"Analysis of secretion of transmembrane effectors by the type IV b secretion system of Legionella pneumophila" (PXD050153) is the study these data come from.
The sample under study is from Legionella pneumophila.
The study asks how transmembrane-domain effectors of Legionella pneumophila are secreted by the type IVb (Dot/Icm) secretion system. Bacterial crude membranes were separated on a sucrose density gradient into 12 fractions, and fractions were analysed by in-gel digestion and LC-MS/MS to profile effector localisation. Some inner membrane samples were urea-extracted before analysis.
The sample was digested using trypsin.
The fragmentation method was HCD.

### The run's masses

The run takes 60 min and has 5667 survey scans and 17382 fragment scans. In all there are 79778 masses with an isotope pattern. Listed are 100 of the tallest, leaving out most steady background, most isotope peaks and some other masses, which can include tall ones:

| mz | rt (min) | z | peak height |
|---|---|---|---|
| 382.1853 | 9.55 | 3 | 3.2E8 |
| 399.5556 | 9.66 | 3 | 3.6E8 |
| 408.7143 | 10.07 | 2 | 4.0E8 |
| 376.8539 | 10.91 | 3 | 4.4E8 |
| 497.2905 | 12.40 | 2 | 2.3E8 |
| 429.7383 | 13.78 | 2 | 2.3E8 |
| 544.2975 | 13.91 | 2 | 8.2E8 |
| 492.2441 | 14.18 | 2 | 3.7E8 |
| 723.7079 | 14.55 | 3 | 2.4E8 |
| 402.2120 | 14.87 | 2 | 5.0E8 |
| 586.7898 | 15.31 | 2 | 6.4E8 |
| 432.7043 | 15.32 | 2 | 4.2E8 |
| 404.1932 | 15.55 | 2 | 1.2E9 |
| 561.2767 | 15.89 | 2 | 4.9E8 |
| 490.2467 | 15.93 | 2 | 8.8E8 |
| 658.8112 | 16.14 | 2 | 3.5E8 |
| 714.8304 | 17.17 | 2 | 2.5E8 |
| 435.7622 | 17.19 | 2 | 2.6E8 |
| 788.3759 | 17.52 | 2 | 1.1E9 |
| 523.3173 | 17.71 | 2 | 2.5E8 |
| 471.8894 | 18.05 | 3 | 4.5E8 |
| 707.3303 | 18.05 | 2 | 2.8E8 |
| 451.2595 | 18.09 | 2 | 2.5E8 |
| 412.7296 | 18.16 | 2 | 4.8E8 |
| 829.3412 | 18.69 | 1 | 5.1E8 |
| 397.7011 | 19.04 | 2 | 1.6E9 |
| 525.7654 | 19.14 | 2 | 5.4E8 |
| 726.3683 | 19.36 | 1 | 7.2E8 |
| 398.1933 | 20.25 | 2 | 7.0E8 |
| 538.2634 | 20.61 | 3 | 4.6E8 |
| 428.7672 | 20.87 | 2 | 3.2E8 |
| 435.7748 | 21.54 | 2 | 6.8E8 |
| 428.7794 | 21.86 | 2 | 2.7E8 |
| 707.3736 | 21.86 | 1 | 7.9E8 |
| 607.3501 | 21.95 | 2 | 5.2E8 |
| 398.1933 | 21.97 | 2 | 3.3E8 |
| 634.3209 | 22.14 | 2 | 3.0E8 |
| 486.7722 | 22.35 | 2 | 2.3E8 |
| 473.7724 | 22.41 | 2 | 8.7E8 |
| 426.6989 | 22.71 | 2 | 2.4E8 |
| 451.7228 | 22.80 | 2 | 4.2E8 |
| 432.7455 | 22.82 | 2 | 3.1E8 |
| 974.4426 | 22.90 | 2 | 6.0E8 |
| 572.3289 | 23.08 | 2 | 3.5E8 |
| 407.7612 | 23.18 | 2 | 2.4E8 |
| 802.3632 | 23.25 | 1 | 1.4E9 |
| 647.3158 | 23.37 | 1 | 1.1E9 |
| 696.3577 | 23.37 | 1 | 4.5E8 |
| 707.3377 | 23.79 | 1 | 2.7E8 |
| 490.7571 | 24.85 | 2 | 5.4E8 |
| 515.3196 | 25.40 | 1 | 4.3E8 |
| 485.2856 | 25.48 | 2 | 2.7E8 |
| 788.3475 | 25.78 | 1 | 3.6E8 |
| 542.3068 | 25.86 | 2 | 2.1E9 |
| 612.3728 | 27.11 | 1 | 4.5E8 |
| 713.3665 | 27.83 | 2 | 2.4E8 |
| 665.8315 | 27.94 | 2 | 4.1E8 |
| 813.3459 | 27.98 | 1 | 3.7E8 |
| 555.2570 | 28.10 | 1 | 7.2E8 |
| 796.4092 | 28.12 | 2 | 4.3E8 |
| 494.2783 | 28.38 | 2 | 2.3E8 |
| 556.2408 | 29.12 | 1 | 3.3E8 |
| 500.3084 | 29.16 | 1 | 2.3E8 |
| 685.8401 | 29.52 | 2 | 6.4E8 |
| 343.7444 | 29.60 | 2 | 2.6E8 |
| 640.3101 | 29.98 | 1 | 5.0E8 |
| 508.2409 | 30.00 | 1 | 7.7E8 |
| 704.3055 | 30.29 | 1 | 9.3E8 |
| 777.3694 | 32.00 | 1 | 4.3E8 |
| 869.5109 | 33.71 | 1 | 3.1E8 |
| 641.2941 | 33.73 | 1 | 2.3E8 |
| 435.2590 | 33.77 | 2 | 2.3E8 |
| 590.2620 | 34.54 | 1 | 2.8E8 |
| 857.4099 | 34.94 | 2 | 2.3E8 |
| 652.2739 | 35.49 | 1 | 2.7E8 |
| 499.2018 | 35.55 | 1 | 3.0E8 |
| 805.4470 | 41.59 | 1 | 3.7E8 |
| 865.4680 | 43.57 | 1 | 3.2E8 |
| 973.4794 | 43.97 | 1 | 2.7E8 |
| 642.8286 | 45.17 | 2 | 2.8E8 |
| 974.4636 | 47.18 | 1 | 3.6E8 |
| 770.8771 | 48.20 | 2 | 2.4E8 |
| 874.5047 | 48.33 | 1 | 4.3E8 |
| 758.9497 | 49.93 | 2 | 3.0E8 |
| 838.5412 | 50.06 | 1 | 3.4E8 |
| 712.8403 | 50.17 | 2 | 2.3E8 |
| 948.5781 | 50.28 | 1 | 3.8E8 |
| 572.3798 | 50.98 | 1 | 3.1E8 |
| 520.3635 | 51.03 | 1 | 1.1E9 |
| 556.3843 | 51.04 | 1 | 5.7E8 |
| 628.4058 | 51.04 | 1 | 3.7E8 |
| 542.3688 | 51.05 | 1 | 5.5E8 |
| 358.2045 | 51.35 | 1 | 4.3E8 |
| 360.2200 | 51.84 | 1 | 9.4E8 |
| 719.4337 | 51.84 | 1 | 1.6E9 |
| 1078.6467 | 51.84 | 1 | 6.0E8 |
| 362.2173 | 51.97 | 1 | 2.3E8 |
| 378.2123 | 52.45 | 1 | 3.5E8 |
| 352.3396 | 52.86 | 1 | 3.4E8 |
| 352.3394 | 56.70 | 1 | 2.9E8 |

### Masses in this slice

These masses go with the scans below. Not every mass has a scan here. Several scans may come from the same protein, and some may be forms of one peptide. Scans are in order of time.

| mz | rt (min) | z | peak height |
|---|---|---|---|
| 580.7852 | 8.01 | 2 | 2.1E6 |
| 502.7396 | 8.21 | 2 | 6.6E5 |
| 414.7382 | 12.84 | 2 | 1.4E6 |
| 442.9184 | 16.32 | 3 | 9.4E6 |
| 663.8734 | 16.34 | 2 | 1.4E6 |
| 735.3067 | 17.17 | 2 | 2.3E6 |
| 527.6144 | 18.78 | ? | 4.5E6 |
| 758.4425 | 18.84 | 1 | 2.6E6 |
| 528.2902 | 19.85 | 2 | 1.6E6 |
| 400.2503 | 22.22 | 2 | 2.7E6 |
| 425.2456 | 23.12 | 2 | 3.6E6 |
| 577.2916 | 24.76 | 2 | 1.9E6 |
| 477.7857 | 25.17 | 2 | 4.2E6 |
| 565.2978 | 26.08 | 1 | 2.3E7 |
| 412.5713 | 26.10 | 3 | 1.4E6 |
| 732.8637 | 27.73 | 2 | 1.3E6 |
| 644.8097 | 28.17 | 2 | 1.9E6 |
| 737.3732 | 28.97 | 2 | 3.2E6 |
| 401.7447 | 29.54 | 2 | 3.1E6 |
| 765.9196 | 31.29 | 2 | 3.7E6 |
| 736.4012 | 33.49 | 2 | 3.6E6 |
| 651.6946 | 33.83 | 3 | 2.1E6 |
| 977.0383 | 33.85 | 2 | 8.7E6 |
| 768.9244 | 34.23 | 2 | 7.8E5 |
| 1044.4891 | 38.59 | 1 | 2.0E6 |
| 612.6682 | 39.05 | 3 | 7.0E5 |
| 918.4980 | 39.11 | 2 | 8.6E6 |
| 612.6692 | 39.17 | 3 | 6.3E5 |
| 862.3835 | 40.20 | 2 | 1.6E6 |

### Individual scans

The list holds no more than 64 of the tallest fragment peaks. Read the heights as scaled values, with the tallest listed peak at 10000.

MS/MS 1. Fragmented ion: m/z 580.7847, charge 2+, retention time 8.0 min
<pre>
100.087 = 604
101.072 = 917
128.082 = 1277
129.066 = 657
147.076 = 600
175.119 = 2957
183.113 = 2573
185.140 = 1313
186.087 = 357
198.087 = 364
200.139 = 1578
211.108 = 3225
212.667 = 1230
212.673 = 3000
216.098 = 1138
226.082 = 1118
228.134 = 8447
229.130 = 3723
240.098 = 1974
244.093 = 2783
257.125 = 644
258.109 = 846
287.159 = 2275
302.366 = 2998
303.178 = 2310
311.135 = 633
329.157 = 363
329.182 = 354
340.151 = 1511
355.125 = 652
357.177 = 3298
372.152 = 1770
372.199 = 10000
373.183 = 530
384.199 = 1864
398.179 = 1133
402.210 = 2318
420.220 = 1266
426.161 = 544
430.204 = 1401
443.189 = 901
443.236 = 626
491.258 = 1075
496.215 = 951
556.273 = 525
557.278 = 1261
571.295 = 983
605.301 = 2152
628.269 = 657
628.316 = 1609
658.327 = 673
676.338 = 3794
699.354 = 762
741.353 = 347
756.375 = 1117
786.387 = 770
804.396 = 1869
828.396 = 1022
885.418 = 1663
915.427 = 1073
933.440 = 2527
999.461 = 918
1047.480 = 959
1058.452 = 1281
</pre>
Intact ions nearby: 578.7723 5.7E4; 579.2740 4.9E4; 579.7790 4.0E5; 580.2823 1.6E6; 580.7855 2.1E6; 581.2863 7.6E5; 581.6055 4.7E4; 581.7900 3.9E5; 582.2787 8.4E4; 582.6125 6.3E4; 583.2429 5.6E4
Peptide: unknown

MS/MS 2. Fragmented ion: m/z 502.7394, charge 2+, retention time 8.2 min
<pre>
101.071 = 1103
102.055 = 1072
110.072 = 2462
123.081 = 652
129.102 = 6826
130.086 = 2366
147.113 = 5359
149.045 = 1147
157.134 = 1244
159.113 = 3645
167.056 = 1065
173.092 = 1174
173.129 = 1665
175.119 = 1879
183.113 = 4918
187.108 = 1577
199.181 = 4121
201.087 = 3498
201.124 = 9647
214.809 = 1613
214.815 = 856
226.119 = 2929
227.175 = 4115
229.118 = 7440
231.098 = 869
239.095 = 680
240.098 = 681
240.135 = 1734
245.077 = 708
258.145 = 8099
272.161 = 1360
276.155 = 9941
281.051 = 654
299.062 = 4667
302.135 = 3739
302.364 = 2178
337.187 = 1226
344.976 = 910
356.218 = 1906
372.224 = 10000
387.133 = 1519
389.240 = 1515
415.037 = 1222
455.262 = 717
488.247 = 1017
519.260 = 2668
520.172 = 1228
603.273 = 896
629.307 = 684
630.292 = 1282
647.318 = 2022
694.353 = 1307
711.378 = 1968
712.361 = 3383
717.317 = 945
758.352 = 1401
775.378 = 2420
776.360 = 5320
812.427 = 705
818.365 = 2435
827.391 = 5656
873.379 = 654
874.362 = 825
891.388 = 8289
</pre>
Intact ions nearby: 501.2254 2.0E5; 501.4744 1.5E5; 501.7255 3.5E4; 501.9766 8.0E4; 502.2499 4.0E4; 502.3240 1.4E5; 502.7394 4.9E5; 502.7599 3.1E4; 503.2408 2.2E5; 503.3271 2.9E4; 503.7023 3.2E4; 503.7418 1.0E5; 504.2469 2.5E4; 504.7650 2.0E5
Peptide: LDEQM(ox)PQK - 0.99
From: Ubiquinone biosynthesis accessory factor UbiJ (ubiJ, A0AAN5PFX0)
Assigned peaks: 101.07 imm. Q, 102.06 imm. E, 129.10 y1-H2O, 130.09 y1-NH3, 147.11 y1, 201.12 a2, 229.12 b2, 258.15 y2-NH3, 372.22 y3, 455.26 y4-CH4SO, 519.26 y4, 520.17 int DEQM(ox), 630.29 y5-NH3, 647.32 y5, 712.36 y6-CH4SO, 758.35 y6-H2O, 776.36 y6, 827.39 y7-CH4SO, 873.38 y7-H2O, 874.36 y7-NH3, 891.39 y7

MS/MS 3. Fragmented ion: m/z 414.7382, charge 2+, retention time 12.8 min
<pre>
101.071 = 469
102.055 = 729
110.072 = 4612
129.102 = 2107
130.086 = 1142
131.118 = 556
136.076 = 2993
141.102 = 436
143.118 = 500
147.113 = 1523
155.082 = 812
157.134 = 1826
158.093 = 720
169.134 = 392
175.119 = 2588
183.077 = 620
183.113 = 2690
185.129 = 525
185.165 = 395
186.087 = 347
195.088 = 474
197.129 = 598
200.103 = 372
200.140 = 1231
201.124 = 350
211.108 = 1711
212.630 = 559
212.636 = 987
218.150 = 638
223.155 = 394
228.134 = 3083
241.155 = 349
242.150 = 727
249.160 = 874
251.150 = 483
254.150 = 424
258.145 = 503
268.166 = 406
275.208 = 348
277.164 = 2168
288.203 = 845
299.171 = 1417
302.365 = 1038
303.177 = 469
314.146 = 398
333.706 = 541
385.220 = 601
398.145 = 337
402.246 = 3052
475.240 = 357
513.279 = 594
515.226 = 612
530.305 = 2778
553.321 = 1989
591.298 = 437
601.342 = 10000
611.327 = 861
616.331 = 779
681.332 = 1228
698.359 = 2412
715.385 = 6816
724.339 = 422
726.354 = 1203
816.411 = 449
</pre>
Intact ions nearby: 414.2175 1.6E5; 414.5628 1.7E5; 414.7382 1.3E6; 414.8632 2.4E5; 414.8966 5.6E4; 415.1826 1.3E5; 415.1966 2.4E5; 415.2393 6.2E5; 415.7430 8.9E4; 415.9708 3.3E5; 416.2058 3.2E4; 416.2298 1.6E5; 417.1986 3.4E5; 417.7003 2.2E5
Peptide: LNAQNLR - 0.99
From: Lysosomal dipeptide transporter MFSD1 (O6C86_12820, A0AAP3HFC0)
Assigned peaks: 101.07 imm. Q, 158.09 y1-NH3, 175.12 y1, 186.09 int NA, 200.10 int AQ, 200.14 a2, 211.11 b2-NH3, 228.13 b2, 288.20 y2, 299.17 b3, 314.15 int NAQ, 385.22 y3-NH3, 402.25 y3, 513.28 y4-NH3, 530.31 y4, 601.34 y5, 698.36 y6-NH3, 715.39 y6

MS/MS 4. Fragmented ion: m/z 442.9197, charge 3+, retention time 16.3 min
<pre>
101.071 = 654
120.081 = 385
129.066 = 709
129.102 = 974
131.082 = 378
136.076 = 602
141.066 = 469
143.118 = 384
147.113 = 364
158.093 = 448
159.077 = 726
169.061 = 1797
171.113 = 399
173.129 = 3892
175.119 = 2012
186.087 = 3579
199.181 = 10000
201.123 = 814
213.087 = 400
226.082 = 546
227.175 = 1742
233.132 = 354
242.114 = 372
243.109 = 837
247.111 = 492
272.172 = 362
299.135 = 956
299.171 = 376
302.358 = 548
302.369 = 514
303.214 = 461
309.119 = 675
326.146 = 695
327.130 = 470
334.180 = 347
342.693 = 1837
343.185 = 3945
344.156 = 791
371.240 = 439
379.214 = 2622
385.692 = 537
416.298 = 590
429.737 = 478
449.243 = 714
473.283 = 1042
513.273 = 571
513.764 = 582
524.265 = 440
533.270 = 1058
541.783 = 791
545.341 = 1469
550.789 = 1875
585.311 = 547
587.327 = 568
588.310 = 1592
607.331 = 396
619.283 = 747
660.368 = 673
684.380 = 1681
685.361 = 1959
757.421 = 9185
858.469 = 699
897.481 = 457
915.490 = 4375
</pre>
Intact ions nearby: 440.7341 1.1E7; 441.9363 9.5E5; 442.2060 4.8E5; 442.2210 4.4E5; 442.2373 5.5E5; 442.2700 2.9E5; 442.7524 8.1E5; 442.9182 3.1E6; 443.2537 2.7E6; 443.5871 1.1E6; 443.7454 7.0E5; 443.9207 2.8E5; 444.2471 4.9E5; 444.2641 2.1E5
Peptide: IIGQGTPDELKR - 0.99
From: ATP-binding cassette domain-containing protein (ttg2A_1, A0A128YXY1)
Assigned peaks: 101.07 imm. Q, 131.08 int GT-CO, 141.07 int GT-H2O, 143.12 int IG-CO, 158.09 y1-NH3, 159.08 int GT, 171.11 int IG, 175.12 y1, 186.09 int GQ, 199.18 a2, 213.09 int PD, 227.18 b2, 243.11 int GQG, 299.17 int IGQ, 303.21 y2, 344.16 int GQGT, 379.21 y6(2+), 416.30 y3, 429.74 y7(2+), 449.24 y8-H2O(2+), 513.27 y9-H2O(2+), 513.76 y9-NH3(2+), 541.78 y10-H2O(2+), 545.34 y4, 550.79 y10(2+), 607.33 y11(2+), 660.37 y5, 757.42 y6, 858.47 y7, 897.48 y8-H2O, 915.49 y8

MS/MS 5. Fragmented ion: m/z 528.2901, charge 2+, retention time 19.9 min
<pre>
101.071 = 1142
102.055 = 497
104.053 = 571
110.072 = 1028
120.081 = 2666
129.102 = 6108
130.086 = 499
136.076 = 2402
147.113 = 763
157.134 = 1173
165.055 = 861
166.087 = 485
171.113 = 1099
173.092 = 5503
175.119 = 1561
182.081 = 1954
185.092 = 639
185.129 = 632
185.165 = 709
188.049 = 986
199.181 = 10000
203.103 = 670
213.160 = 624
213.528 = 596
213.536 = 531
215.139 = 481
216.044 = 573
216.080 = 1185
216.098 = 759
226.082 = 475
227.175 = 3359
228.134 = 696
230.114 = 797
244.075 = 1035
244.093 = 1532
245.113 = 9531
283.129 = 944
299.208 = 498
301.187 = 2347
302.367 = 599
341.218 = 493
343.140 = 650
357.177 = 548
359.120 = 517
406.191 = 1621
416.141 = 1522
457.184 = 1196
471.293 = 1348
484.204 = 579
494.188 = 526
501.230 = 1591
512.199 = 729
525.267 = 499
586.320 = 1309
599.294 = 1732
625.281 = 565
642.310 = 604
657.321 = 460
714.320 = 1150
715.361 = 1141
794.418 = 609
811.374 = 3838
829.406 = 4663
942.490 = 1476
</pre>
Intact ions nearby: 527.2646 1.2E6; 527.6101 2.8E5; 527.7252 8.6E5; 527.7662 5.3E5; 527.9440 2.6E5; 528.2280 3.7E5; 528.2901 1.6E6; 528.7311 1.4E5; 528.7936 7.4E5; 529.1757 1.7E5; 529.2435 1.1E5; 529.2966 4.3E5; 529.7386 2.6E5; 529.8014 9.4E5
Peptide: ILNEDGLKPG - 0.99
From: Uncharacterized protein (JBK99_16220, A0A130QZ16)
Assigned peaks: 102.06 imm. E, 173.09 y2, 199.18 a2, 227.18 b2, 299.21 int GLK, 301.19 y3, 341.22 b3, 357.18 int LNE, 359.12 int NED, 416.14 int NEDG, 471.29 y5, 586.32 y6, 625.28 b6-NH3, 642.31 b6, 715.36 y7, 829.41 y8, 942.49 y9

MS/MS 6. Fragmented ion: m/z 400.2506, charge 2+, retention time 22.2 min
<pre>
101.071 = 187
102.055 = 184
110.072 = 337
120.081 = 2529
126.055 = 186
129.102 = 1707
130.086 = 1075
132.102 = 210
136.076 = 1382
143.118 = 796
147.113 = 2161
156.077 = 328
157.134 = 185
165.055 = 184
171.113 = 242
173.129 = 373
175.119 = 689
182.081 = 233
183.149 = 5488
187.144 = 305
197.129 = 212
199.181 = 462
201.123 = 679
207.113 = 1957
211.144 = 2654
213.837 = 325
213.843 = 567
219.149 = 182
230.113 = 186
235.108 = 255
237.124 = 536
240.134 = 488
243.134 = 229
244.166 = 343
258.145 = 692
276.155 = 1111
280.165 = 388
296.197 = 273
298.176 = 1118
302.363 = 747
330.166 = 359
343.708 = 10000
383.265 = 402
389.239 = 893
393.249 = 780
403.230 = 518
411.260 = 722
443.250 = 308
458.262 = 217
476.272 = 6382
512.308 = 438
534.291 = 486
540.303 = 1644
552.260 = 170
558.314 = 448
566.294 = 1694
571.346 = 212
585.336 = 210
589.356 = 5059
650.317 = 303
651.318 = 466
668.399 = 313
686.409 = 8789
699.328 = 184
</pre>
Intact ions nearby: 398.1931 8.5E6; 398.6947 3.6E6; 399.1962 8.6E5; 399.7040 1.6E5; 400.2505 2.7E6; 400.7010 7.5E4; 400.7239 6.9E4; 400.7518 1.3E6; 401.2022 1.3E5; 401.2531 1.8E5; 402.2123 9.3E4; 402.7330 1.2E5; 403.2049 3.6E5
Peptide: IPISLEK - 0.99
From: Cytochrome b (yceJ, A0A378K6F9)
Assigned peaks: 102.06 imm. E, 129.10 y1-H2O, 130.09 y1-NH3, 147.11 y1, 173.13 int IS-CO, 183.15 a2, 201.12 int IS, 211.14 b2, 243.13 int LE, 258.15 y2-H2O, 276.16 y2, 280.17 int PIS-H2O, 298.18 int PIS, 330.17 int SLE, 343.71 y6(2+), 383.27 a4, 389.24 y3, 393.25 b4-H2O, 411.26 b4, 443.25 int ISLE, 458.26 y4-H2O, 476.27 y4, 540.30 int PISLE, 571.35 y5-H2O, 589.36 y5, 668.40 y6-H2O, 686.41 y6

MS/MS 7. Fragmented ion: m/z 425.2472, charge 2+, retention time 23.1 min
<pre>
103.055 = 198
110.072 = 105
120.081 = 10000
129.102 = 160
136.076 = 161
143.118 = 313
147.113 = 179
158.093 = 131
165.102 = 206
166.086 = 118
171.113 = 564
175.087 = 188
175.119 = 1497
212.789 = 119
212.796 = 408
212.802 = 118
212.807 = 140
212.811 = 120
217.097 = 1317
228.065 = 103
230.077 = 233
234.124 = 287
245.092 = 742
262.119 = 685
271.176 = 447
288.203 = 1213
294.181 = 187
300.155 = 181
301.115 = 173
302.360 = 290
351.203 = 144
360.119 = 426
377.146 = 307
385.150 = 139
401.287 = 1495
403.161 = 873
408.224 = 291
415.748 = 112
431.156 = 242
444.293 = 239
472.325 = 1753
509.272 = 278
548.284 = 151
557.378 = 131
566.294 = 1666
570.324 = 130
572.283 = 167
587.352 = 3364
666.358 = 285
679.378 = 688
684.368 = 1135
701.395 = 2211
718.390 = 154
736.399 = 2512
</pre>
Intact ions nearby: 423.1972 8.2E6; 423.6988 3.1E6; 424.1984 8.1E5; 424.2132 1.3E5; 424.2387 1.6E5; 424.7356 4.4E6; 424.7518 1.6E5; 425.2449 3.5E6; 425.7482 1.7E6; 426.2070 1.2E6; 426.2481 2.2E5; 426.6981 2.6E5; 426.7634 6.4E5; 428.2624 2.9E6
Peptide: IGIGTGGFK - 0.99
From: O-antigen biosynthesis protein (NCTC12000_00971, A0A378KB68)
Assigned peaks: 120.08 imm. F, 129.10 y1-H2O, 143.12 a2, 147.11 y1, 171.11 b2, 262.12 int GGF, 294.18 y2, 351.20 y3, 408.22 y4, 509.27 y5, 548.28 y6-H2O, 566.29 y6, 679.38 y7, 718.39 y8-H2O, 736.40 y8

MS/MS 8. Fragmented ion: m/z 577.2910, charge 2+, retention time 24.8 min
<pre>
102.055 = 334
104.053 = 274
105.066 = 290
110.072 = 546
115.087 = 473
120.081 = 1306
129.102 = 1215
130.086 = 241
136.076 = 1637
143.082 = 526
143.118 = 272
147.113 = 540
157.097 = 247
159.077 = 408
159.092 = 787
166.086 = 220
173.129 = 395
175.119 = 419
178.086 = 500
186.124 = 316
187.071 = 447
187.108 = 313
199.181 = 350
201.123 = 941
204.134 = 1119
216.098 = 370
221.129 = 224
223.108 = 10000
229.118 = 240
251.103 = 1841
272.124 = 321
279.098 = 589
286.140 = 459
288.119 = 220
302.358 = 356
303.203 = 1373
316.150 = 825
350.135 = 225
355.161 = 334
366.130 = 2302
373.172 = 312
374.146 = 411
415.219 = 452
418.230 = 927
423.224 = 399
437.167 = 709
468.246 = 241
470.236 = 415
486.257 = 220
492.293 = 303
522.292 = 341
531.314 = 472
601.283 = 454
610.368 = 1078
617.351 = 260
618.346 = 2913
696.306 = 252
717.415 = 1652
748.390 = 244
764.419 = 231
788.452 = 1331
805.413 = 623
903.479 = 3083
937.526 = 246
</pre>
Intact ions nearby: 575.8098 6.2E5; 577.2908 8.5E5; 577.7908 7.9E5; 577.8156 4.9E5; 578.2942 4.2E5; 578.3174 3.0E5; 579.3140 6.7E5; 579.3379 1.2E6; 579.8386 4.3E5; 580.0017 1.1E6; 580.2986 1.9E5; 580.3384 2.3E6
Peptide: SYDAVSLDVGK - 0.99
From: Major outer membrane protein (JBK99_15245, A0AAN5Q3G7)
Assigned peaks: 129.10 y1-H2O, 130.09 y1-NH3, 136.08 imm. Y, 147.11 y1, 157.10 int VG, 159.08 int DA-CO, 173.13 int SL-CO, 186.12 y2-H2O, 187.07 int DA, 187.11 y2-NH3, 201.12 int SL, 204.13 y2, 223.11 a2, 229.12 int LD, 251.10 b2, 272.12 int DVG, 279.10 int YD, 286.14 int DAV, 303.20 y3, 316.15 int SLD, 350.14 int YDA, 366.13 b3, 373.17 int DAVS, 415.22 int VSLD, 418.23 y4, 437.17 b4, 531.31 y5, 618.35 y6, 717.42 y7, 788.45 y8, 903.48 y9

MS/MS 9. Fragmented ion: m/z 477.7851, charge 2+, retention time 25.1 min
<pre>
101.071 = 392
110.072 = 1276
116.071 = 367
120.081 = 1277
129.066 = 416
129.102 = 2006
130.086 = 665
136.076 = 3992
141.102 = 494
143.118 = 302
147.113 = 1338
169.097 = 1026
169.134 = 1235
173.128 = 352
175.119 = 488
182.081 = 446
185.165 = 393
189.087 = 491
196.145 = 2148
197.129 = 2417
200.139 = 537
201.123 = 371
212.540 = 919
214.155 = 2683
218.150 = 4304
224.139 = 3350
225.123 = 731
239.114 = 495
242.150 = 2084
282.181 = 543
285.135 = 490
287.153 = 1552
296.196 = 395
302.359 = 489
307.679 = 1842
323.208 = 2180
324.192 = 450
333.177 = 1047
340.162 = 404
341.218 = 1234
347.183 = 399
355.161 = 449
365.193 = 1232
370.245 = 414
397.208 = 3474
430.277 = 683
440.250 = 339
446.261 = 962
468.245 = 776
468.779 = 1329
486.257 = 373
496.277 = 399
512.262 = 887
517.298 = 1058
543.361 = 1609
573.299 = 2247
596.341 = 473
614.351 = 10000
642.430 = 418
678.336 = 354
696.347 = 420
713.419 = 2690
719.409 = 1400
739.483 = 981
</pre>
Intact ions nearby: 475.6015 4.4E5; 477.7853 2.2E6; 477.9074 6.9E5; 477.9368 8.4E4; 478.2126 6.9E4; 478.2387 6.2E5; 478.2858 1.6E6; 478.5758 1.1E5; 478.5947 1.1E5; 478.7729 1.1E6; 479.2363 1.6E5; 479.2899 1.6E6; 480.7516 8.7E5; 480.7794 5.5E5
Peptide: QLVPALDAK - 0.99
From: Major outer membrane protein (JBK99_15245, A0AAN5Q3G7)
Assigned peaks: 101.07 a1, 129.10 y1-H2O, 130.09 y1-NH3, 141.10 int PA-CO, 147.11 y1, 169.10 int PA, 169.13 int VP-CO, 197.13 int VP, 200.14 y2-H2O, 201.12 y2-NH3, 214.16 a2, 218.15 y2, 224.14 b2-H2O, 225.12 b2-NH3, 242.15 b2, 282.18 int PAL, 307.68 y6(2+), 323.21 b3-H2O, 324.19 b3-NH3, 333.18 y3, 341.22 b3, 397.21 int PALD, 446.26 y4, 468.25 int PALDA, 468.78 precursor-H2O(2+), 517.30 y5, 596.34 y6-H2O, 614.35 y6, 713.42 y7, 719.41 b7-H2O

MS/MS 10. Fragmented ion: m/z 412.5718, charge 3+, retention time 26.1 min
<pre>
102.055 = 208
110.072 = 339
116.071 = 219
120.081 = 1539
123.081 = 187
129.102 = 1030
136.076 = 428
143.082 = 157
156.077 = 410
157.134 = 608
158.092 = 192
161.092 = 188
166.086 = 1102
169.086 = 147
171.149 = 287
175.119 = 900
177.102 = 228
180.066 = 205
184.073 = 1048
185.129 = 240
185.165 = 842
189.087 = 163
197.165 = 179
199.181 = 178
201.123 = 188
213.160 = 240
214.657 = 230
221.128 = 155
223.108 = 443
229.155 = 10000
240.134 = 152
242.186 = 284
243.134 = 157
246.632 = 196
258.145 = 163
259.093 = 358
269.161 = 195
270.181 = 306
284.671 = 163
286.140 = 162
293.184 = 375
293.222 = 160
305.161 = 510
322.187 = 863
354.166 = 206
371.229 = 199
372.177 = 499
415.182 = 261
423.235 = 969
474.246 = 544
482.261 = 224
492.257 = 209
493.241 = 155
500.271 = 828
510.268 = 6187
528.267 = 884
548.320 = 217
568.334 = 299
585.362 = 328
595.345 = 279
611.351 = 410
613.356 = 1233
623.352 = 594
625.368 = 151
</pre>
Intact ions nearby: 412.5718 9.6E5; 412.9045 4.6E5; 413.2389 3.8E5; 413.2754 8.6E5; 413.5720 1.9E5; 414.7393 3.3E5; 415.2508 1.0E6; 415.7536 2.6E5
Peptide: IKEELISTFR - 0.99
From: Major outer membrane protein (JBK99_15245, A0AAN5Q3G7)
Assigned peaks: 102.06 imm. E, 120.08 imm. F, 158.09 y1-NH3, 175.12 y1, 242.19 b2, 246.63 y4-H2O(2+), 305.16 y2-NH3, 322.19 y2, 354.17 int EEL-H2O, 371.23 b3, 372.18 int EEL, 423.24 y3, 482.26 b4-H2O, 492.26 y4-H2O, 493.24 y4-NH3, 500.27 b4, 510.27 y4, 585.36 a5, 595.35 b5-H2O, 613.36 b5, 623.35 y5

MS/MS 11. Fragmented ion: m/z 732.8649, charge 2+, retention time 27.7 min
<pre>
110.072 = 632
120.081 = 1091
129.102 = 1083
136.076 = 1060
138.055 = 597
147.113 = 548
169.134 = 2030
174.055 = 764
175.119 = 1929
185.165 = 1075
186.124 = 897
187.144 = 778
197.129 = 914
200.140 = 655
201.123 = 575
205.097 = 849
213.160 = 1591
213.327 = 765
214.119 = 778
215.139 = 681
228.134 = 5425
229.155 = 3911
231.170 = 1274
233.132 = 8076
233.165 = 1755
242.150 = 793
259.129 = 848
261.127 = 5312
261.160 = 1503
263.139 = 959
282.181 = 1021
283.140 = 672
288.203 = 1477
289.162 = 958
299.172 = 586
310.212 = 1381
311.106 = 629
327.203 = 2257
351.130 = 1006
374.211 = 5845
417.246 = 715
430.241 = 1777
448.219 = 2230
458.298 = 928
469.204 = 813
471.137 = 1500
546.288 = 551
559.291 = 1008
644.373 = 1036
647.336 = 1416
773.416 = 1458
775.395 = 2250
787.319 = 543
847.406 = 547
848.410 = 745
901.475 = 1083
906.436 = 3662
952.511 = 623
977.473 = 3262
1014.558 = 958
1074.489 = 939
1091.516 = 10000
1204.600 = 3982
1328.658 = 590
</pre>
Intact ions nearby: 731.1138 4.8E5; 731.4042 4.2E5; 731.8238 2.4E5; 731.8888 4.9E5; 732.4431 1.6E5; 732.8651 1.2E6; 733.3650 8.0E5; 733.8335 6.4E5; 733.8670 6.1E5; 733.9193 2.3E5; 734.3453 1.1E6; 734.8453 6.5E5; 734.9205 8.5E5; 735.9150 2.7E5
Peptide: M(ox)LINAMQTEEIR - 0.99
From: Ribonuclease G (JBJ86_05475, A0AAN5PEY8)
Assigned peaks: 175.12 y1, 197.13 b2-CH4SO, 200.14 int IN-CO, 228.13 int IN, 233.13 a2, 261.13 b2, 288.20 y2, 299.17 int INA, 310.21 b3-CH4SO, 374.21 b3, 417.25 y3, 546.29 y4, 559.29 b5, 647.34 y5, 775.40 y6, 906.44 y7, 977.47 y8, 1074.49 y9-NH3, 1091.52 y9, 1204.60 y10

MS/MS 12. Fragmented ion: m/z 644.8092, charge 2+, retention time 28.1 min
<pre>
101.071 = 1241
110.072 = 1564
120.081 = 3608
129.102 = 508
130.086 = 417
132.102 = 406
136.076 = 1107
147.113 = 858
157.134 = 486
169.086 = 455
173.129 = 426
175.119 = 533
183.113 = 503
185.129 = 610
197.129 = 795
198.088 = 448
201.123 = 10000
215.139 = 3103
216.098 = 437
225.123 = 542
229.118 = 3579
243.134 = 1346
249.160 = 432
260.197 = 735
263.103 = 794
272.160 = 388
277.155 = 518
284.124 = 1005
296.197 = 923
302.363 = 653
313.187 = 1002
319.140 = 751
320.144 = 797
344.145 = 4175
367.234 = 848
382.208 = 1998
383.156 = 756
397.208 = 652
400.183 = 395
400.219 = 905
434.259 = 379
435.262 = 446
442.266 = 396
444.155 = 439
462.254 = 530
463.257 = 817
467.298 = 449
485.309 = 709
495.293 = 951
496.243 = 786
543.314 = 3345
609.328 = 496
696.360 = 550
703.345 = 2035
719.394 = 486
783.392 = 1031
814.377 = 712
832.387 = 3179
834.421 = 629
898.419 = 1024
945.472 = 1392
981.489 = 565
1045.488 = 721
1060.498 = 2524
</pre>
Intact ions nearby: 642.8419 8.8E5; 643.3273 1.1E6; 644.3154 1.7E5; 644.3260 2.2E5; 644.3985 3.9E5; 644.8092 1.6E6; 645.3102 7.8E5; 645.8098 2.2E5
Peptide: DLDIEC(cam)PGEIK - 0.99
From: Ribonuclease G (JBJ86_05475, A0AAN5PEY8)
Assigned peaks: 129.10 y1-H2O, 130.09 y1-NH3, 147.11 y1, 201.12 a2, 215.14 int IE-CO, 225.12 int IE-H2O, 229.12 b2, 243.13 int IE, 260.20 y2, 272.16 y5(2+), 284.12 int PGE, 344.15 b3, 397.21 int PGEI, 444.16 int EC(cam)PG, 543.31 y5, 703.35 y6, 814.38 y7-H2O, 832.39 y7, 945.47 y8, 1060.50 y9

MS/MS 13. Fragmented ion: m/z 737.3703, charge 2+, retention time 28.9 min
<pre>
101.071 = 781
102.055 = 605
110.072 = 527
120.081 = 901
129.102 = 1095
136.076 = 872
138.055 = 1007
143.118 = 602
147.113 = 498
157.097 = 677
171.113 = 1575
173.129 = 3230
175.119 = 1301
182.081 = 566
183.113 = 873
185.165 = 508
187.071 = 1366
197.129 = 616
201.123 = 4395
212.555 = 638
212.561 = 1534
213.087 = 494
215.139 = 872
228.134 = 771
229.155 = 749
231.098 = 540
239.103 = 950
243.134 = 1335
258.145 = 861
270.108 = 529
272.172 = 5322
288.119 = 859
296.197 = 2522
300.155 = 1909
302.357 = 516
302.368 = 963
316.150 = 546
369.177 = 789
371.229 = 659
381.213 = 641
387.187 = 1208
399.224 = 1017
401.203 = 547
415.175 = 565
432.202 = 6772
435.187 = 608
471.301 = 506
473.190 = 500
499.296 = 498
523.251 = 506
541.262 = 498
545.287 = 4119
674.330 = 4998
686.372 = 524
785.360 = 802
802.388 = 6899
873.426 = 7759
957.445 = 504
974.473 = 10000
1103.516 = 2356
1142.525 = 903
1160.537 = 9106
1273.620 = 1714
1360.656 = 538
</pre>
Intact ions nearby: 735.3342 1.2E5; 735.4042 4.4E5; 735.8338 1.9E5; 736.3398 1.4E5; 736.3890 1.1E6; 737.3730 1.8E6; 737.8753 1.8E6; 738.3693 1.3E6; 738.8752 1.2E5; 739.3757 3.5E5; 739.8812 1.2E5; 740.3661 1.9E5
Peptide: LSLGETAQEIC(cam)PR - 0.99
From: Ribonuclease G (JBJ86_05475, A0AAN5PEY8)
Assigned peaks: 101.07 imm. Q, 102.06 imm. E, 143.12 int LG-CO, 171.11 int LG, 173.13 a2, 175.12 y1, 183.11 b2-H2O, 187.07 int GE, 201.12 b2, 213.09 int ET-H2O, 215.14 int EI-CO, 231.10 int ET, 243.13 int EI, 258.15 int SLG, 270.11 int GET-H2O, 272.17 y2, 288.12 int GET, 296.20 b3-H2O, 300.16 int LGE, 371.23 b4, 387.19 int SLGE, 401.20 int LGET, 415.18 y3-NH3, 432.20 y3, 545.29 y4, 674.33 y5, 785.36 y6-NH3, 802.39 y6, 873.43 y7, 957.45 y8-NH3, 974.47 y8, 1103.52 y9, 1142.53 y10-H2O, 1160.54 y10, 1273.62 y11, 1360.66 y12

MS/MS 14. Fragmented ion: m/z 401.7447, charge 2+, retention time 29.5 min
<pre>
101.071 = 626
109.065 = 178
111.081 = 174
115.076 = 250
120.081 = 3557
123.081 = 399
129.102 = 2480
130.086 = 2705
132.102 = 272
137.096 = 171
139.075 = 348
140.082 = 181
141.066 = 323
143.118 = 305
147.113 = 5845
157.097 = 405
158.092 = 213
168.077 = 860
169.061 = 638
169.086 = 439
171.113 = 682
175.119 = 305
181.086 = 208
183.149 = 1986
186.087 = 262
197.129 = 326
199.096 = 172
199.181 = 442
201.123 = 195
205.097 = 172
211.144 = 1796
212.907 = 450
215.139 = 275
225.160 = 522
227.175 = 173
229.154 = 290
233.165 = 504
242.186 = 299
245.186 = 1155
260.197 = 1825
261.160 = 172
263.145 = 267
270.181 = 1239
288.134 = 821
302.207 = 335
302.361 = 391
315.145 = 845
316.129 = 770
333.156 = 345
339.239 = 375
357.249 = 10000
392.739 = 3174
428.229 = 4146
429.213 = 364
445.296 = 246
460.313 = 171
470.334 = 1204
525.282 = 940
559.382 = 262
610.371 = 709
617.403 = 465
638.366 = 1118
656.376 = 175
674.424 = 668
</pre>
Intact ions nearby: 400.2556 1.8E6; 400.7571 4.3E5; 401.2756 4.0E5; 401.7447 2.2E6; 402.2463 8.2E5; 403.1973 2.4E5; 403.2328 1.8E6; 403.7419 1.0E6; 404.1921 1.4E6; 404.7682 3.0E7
Peptide: QGFLPLK - 0.99
From: Ribonuclease G (JBJ86_05475, A0AAN5PEY8)
Assigned peaks: 101.07 a1, 120.08 imm. F, 129.10 y1-H2O, 130.09 y1-NH3, 147.11 y1, 158.09 a2, 168.08 b2-H2O, 169.06 b2-NH3, 183.15 int LP-CO, 186.09 b2, 205.10 int GF, 211.14 int LP, 233.17 int FL-CO, 242.19 y2-H2O, 260.20 y2, 261.16 int FL, 315.15 b3-H2O, 316.13 b3-NH3, 333.16 b3, 339.24 y3-H2O, 357.25 y3, 392.74 precursor-H2O(2+), 428.23 b4-H2O, 429.21 b4-NH3, 470.33 y4, 525.28 b5-H2O, 617.40 y5, 638.37 b6-H2O, 656.38 b6, 674.42 y6

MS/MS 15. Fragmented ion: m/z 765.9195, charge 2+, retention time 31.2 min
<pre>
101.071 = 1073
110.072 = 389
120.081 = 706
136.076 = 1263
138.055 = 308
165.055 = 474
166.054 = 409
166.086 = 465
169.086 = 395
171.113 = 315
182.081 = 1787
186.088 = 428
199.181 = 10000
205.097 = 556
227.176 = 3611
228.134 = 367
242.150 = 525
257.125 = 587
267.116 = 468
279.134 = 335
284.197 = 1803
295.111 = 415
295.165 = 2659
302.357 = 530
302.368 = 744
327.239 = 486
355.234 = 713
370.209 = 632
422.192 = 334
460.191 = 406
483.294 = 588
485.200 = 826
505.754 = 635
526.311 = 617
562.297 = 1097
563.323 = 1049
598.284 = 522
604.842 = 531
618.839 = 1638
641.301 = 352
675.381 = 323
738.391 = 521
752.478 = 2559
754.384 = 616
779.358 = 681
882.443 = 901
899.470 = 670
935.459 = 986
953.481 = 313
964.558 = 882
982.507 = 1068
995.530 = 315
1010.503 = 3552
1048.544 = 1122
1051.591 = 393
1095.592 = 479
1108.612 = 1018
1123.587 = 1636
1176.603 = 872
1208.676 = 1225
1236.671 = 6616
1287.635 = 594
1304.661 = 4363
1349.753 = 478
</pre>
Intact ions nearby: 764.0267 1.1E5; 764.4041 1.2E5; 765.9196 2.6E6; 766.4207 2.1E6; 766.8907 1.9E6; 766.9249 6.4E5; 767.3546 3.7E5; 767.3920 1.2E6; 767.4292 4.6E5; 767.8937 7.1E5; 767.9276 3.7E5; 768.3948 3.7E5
Peptide: LIGAQLRPDSGQIY - 0.99
From: ATP-binding cassette domain-containing protein (ttg2A_1, A0A128YXY1)
Assigned peaks: 101.07 imm. Q, 136.08 imm. Y, 171.11 int IG, 182.08 y1, 186.09 int GQ, 199.18 a2, 227.18 b2, 242.15 int QL, 257.13 int GAQ, 284.20 b3, 295.17 y2, 327.24 a4, 355.23 b4, 370.21 int IGAQ, 483.29 b5, 485.20 int PDSGQ, 598.28 int PDSGQI, 618.84 b12(2+), 675.38 b13(2+), 752.48 b7, 779.36 y7, 935.46 y8, 964.56 b9, 1048.54 y9, 1051.59 b10, 1108.61 b11, 1176.60 y10, 1208.68 a12, 1236.67 b12, 1287.64 y12-NH3, 1304.66 y12, 1349.75 b13

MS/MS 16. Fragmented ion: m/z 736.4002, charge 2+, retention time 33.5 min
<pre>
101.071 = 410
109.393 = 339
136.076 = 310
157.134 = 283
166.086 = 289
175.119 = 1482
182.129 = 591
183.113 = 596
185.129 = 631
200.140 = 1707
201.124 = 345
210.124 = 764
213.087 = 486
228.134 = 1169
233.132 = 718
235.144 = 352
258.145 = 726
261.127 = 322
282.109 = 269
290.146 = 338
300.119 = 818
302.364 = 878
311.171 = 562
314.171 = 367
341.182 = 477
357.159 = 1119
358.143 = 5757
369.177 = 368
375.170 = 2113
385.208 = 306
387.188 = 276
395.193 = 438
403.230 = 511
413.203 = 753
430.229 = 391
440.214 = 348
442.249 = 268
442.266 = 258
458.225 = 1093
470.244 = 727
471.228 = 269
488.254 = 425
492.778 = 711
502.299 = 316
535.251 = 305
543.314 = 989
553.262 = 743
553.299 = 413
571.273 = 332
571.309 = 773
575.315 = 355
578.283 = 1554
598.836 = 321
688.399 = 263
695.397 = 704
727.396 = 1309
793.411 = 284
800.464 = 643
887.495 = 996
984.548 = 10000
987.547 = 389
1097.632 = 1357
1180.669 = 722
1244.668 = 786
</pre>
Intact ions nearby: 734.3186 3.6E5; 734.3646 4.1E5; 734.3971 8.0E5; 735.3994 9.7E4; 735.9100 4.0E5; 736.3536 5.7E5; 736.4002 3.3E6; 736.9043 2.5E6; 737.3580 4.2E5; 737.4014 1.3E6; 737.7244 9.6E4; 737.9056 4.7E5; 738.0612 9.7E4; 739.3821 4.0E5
Peptide: QVM(ox)LPSGGALVIDR - 0.99
From: Ribonuclease G (JBJ86_05475, A0AAN5PEY8)
Assigned peaks: 101.07 a1, 157.13 int AL-CO, 175.12 y1, 185.13 int AL, 200.14 a2, 210.12 b2-H2O, 228.13 b2, 233.13 int M(ox)L-CO, 261.13 int M(ox)L, 290.15 y2, 311.17 b3-CH4SO, 357.16 b3-H2O, 358.14 b3-NH3, 375.17 b3, 403.23 y3, 470.24 b4-H2O, 471.23 b4-NH3, 488.25 b4, 492.78 y10(2+), 502.30 y4, 727.40 precursor-H2O(2+), 800.46 y8, 887.50 y9, 984.55 y10, 1097.63 y11, 1180.67 y12-CH4SO, 1244.67 y12

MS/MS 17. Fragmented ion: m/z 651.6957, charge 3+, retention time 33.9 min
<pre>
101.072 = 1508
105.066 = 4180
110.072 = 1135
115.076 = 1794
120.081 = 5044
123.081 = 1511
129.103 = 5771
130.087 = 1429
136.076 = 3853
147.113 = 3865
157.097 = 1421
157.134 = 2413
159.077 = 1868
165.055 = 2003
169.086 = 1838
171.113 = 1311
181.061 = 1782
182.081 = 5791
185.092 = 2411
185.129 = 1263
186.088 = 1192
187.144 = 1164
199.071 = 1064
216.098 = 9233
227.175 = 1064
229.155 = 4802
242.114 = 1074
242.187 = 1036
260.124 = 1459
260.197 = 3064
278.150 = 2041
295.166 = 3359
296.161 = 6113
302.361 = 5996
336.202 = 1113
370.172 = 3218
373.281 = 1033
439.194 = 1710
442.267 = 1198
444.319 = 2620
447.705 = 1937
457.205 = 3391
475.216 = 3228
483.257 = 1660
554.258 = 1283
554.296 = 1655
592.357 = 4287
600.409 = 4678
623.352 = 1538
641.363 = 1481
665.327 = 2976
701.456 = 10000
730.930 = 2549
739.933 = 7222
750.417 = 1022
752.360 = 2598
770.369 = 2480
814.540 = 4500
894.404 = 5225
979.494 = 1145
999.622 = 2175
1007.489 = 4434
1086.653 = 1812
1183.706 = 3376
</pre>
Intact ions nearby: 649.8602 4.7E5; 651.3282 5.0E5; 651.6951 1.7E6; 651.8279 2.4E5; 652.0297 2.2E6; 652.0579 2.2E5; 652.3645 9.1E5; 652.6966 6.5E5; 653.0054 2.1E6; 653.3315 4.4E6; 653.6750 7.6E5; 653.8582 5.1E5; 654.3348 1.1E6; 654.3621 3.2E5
Peptide: SQTGTPPTPSGQITGVALLK - 0.99
From: Major outer membrane protein (JBK99_15245, A0AAN5Q3G7)
Assigned peaks: 101.07 imm. Q, 129.10 y1-H2O, 130.09 y1-NH3, 147.11 y1, 157.10 int GV, 157.13 int AL-CO, 159.08 int TG, 171.11 int VA, 185.09 int PS, 185.13 int AL, 186.09 int GQ, 187.14 y3(2+), 199.07 b2-NH3, 216.10 b2, 227.18 int LL, 242.11 int PSG, 242.19 y2-H2O, 260.12 int TGT, 260.20 y2, 278.15 int TPP-H2O, 296.16 int TPP, 370.17 int PSGQ, 373.28 y3, 444.32 y4, 457.21 b5-H2O, 475.22 b5, 483.26 int PSGQI, 554.26 b6-H2O, 592.36 y12(2+), 600.41 y6, 701.46 y7, 730.93 y15-H2O(2+), 739.93 y15(2+), 752.36 b8-H2O, 770.37 b8, 814.54 y8, 999.62 y10, 1086.65 y11, 1183.71 y12

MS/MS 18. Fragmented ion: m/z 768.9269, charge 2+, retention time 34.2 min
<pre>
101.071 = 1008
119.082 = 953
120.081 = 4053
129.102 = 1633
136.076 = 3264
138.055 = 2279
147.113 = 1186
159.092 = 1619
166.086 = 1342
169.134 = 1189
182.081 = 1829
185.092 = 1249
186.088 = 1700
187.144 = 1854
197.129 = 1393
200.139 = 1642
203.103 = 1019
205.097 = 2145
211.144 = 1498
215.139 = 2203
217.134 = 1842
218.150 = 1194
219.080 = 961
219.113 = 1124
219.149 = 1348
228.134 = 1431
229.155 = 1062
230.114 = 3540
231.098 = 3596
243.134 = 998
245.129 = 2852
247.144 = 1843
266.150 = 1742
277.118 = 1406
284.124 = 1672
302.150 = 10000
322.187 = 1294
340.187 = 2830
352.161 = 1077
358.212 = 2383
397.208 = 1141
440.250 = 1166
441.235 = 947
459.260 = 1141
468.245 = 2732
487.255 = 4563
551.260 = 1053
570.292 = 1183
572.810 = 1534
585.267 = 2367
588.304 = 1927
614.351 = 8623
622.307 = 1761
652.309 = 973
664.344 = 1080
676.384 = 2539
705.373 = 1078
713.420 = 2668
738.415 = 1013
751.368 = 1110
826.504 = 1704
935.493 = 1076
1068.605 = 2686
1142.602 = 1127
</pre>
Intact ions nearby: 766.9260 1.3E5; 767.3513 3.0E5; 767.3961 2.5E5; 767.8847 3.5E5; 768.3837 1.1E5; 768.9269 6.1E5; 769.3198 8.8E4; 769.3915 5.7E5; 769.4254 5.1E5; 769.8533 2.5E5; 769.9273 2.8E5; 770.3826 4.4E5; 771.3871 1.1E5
Relative to scan 9, the neutral mass is about 582.28 Da heavier. Shared peaks include scan 9's y1, y2, y6 and y7.
Peptide: ANPSVNQLVPALDAK - 0.99
From: Major outer membrane protein (JBK99_15245, A0AAN5Q3G7)
Assigned peaks: 101.07 imm. Q, 129.10 y1-H2O, 147.11 y1, 186.09 b2, 200.14 y2-H2O, 218.15 y2, 352.16 b4-H2O, 614.35 y6, 676.38 y13(2+), 713.42 y7, 826.50 y8, 1068.61 y10

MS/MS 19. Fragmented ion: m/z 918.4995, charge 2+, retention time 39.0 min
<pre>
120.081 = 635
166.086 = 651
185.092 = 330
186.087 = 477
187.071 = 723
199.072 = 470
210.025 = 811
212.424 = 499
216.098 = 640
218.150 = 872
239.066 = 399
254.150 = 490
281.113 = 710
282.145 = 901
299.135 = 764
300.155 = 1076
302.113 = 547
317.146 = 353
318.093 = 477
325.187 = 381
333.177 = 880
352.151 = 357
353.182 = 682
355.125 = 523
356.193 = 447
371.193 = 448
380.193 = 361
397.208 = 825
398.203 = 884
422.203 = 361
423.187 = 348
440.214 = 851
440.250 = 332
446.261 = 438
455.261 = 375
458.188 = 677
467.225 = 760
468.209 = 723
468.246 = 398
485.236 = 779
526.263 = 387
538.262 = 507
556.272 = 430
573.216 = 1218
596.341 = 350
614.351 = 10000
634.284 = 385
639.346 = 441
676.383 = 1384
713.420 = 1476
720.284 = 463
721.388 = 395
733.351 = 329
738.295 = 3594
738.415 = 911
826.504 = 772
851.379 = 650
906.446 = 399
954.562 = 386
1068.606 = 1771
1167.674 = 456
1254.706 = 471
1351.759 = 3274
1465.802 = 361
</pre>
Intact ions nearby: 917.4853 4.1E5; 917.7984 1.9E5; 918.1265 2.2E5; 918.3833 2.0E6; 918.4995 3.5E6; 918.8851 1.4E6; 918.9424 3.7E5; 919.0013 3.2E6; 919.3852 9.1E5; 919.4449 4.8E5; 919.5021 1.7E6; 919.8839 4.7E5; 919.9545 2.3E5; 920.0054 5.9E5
Compared with scan 18, the neutral mass is about 299.15 Da heavier. Recurring here: that scan's y2, y6, y7, y8, y10 and y13(2+). Shifted by that mass: scan 18's b2 to 485.24 (b5 here), y1 to 446.26 (y4 here).
Peptide: EGLANPSVNQLVPALDAK - 0.99
From: Major outer membrane protein (JBK99_15245, A0AAN5Q3G7)
Assigned peaks: 185.09 int PS, 186.09 int AN, 187.07 b2, 218.15 y2, 282.15 b3-H2O, 299.14 int NPS, 300.16 b3, 333.18 y3, 353.18 b4-H2O, 356.19 int NQL, 371.19 b4, 397.21 int PALD, 398.20 int NPSV, 446.26 y4, 455.26 int VNQL, 467.23 b5-H2O, 468.21 b5-NH3, 468.25 int PALDA, 485.24 b5, 526.26 int PSVNQ, 596.34 y6-H2O, 614.35 y6, 639.35 int PSVNQL, 676.38 y13(2+), 713.42 y7, 826.50 y8, 954.56 y9, 1068.61 y10, 1167.67 y11, 1254.71 y12, 1351.76 y13, 1465.80 y14

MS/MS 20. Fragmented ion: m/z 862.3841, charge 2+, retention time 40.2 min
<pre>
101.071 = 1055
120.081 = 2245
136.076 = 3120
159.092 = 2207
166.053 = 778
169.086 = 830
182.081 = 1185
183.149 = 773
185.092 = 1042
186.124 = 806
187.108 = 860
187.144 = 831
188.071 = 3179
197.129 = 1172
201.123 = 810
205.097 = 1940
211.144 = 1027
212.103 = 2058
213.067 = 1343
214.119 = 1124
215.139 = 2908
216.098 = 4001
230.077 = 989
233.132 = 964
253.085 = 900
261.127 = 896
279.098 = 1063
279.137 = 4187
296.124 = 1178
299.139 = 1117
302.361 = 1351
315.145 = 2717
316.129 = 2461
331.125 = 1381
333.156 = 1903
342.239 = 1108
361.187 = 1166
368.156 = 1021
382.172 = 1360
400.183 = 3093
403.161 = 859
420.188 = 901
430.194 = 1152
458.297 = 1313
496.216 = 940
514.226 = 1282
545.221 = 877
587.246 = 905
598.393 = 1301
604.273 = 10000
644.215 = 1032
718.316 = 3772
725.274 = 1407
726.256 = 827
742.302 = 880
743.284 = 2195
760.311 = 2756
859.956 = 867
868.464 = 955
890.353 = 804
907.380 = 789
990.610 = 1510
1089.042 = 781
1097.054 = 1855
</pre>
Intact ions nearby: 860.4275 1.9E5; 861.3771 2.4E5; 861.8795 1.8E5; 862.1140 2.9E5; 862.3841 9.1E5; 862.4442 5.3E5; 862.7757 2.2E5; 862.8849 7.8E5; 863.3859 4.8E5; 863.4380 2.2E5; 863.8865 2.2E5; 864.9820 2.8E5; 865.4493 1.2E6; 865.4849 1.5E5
Peptide: TNDTDNVFVNPSSQW - 0.99
From: Major outer membrane protein (JBK99_15245, A0AAN5Q3G7)
Assigned peaks: 101.07 imm. Q, 120.08 imm. F, 159.09 imm. W, 205.10 y1, 216.10 b2, 315.15 y2-H2O, 316.13 y2-NH3, 331.13 b3, 333.16 y2, 361.19 int NVF, 400.18 int PSSQ, 403.16 y3-NH3, 420.19 y3, 430.19 int TDNV, 587.25 y5-NH3, 604.27 y5, 644.22 b6-NH3, 718.32 y6, 742.30 b7-H2O, 743.28 b7-NH3, 760.31 b7, 890.35 b8-NH3, 907.38 b8

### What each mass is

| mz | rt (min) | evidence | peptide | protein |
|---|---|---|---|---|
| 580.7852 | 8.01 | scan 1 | not assigned | - |
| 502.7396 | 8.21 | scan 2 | LDEQM(ox)PQK | ubiJ |
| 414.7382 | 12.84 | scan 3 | LNAQNLR | Lysosomal dipeptide transporter MFSD1 (A0AAP3HFC0) |
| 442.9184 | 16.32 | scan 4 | IIGQGTPDELKR | ATP-binding cassette domain-containing protein (A0A128YXY1) |
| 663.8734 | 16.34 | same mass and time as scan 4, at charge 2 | IIGQGTPDELKR | ATP-binding cassette domain-containing protein (A0A128YXY1) |
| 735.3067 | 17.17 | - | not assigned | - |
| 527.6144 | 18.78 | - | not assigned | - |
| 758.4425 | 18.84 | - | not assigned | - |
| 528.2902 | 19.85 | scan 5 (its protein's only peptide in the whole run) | ILNEDGLKPG | Uncharacterized protein (A0A130QZ16) (rests on one peptide) |
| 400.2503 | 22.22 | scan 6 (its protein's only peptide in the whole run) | IPISLEK | yceJ (rests on one peptide) |
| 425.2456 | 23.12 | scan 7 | IGIGTGGFK | O-antigen biosynthesis protein (A0A378KB68) |
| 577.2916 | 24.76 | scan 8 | SYDAVSLDVGK | Major outer membrane protein (A0AAN5Q3G7) |
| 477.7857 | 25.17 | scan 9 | QLVPALDAK | Major outer membrane protein (A0AAN5Q3G7) |
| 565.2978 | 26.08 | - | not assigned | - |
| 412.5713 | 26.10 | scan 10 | IKEELISTFR | Major outer membrane protein (A0AAN5Q3G7) |
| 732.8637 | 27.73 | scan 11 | M(ox)LINAMQTEEIR | Ribonuclease G (A0AAN5PEY8) |
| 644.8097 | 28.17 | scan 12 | DLDIEC(cam)PGEIK | Ribonuclease G (A0AAN5PEY8) |
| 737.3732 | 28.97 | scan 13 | LSLGETAQEIC(cam)PR | Ribonuclease G (A0AAN5PEY8) |
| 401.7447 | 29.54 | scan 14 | QGFLPLK | Ribonuclease G (A0AAN5PEY8) |
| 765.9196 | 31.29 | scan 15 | LIGAQLRPDSGQIY | ATP-binding cassette domain-containing protein (A0A128YXY1) |
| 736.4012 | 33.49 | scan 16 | QVM(ox)LPSGGALVIDR | Ribonuclease G (A0AAN5PEY8) |
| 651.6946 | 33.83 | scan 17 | SQTGTPPTPSGQITGVALLK | Major outer membrane protein (A0AAN5Q3G7) |
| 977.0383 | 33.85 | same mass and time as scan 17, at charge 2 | SQTGTPPTPSGQITGVALLK | Major outer membrane protein (A0AAN5Q3G7) |
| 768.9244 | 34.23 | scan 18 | ANPSVNQLVPALDAK | Major outer membrane protein (A0AAN5Q3G7) |
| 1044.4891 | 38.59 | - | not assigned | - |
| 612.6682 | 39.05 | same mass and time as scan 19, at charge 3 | EGLANPSVNQLVPALDAK | Major outer membrane protein (A0AAN5Q3G7) |
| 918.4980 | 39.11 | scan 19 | EGLANPSVNQLVPALDAK | Major outer membrane protein (A0AAN5Q3G7) |
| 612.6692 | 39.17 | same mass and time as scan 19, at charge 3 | EGLANPSVNQLVPALDAK | Major outer membrane protein (A0AAN5Q3G7) |
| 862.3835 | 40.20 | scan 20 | TNDTDNVFVNPSSQW | Major outer membrane protein (A0AAN5Q3G7) |

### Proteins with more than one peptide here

- Scans 4 and 15: 2 peptides of ATP-binding cassette domain-containing protein (ttg2A_1, A0A128YXY1). These scans cover residues 50-63 and 220-231 of its 265 residues.
- Scans 8, 9, 10, 17, 18, 19 and 20: 7 peptides of Major outer membrane protein (JBK99_15245, A0AAN5Q3G7). These scans cover residues 114-128, 133-152, 161-171, 192-201 and 274-291 of its 363 residues.
- Scans 11, 12, 13, 14 and 16: 5 peptides of Ribonuclease G (JBJ86_05475, A0AAN5PEY8). These scans cover residues 8-19, 30-40, 69-75, 287-300 and 399-411 of its 667 residues.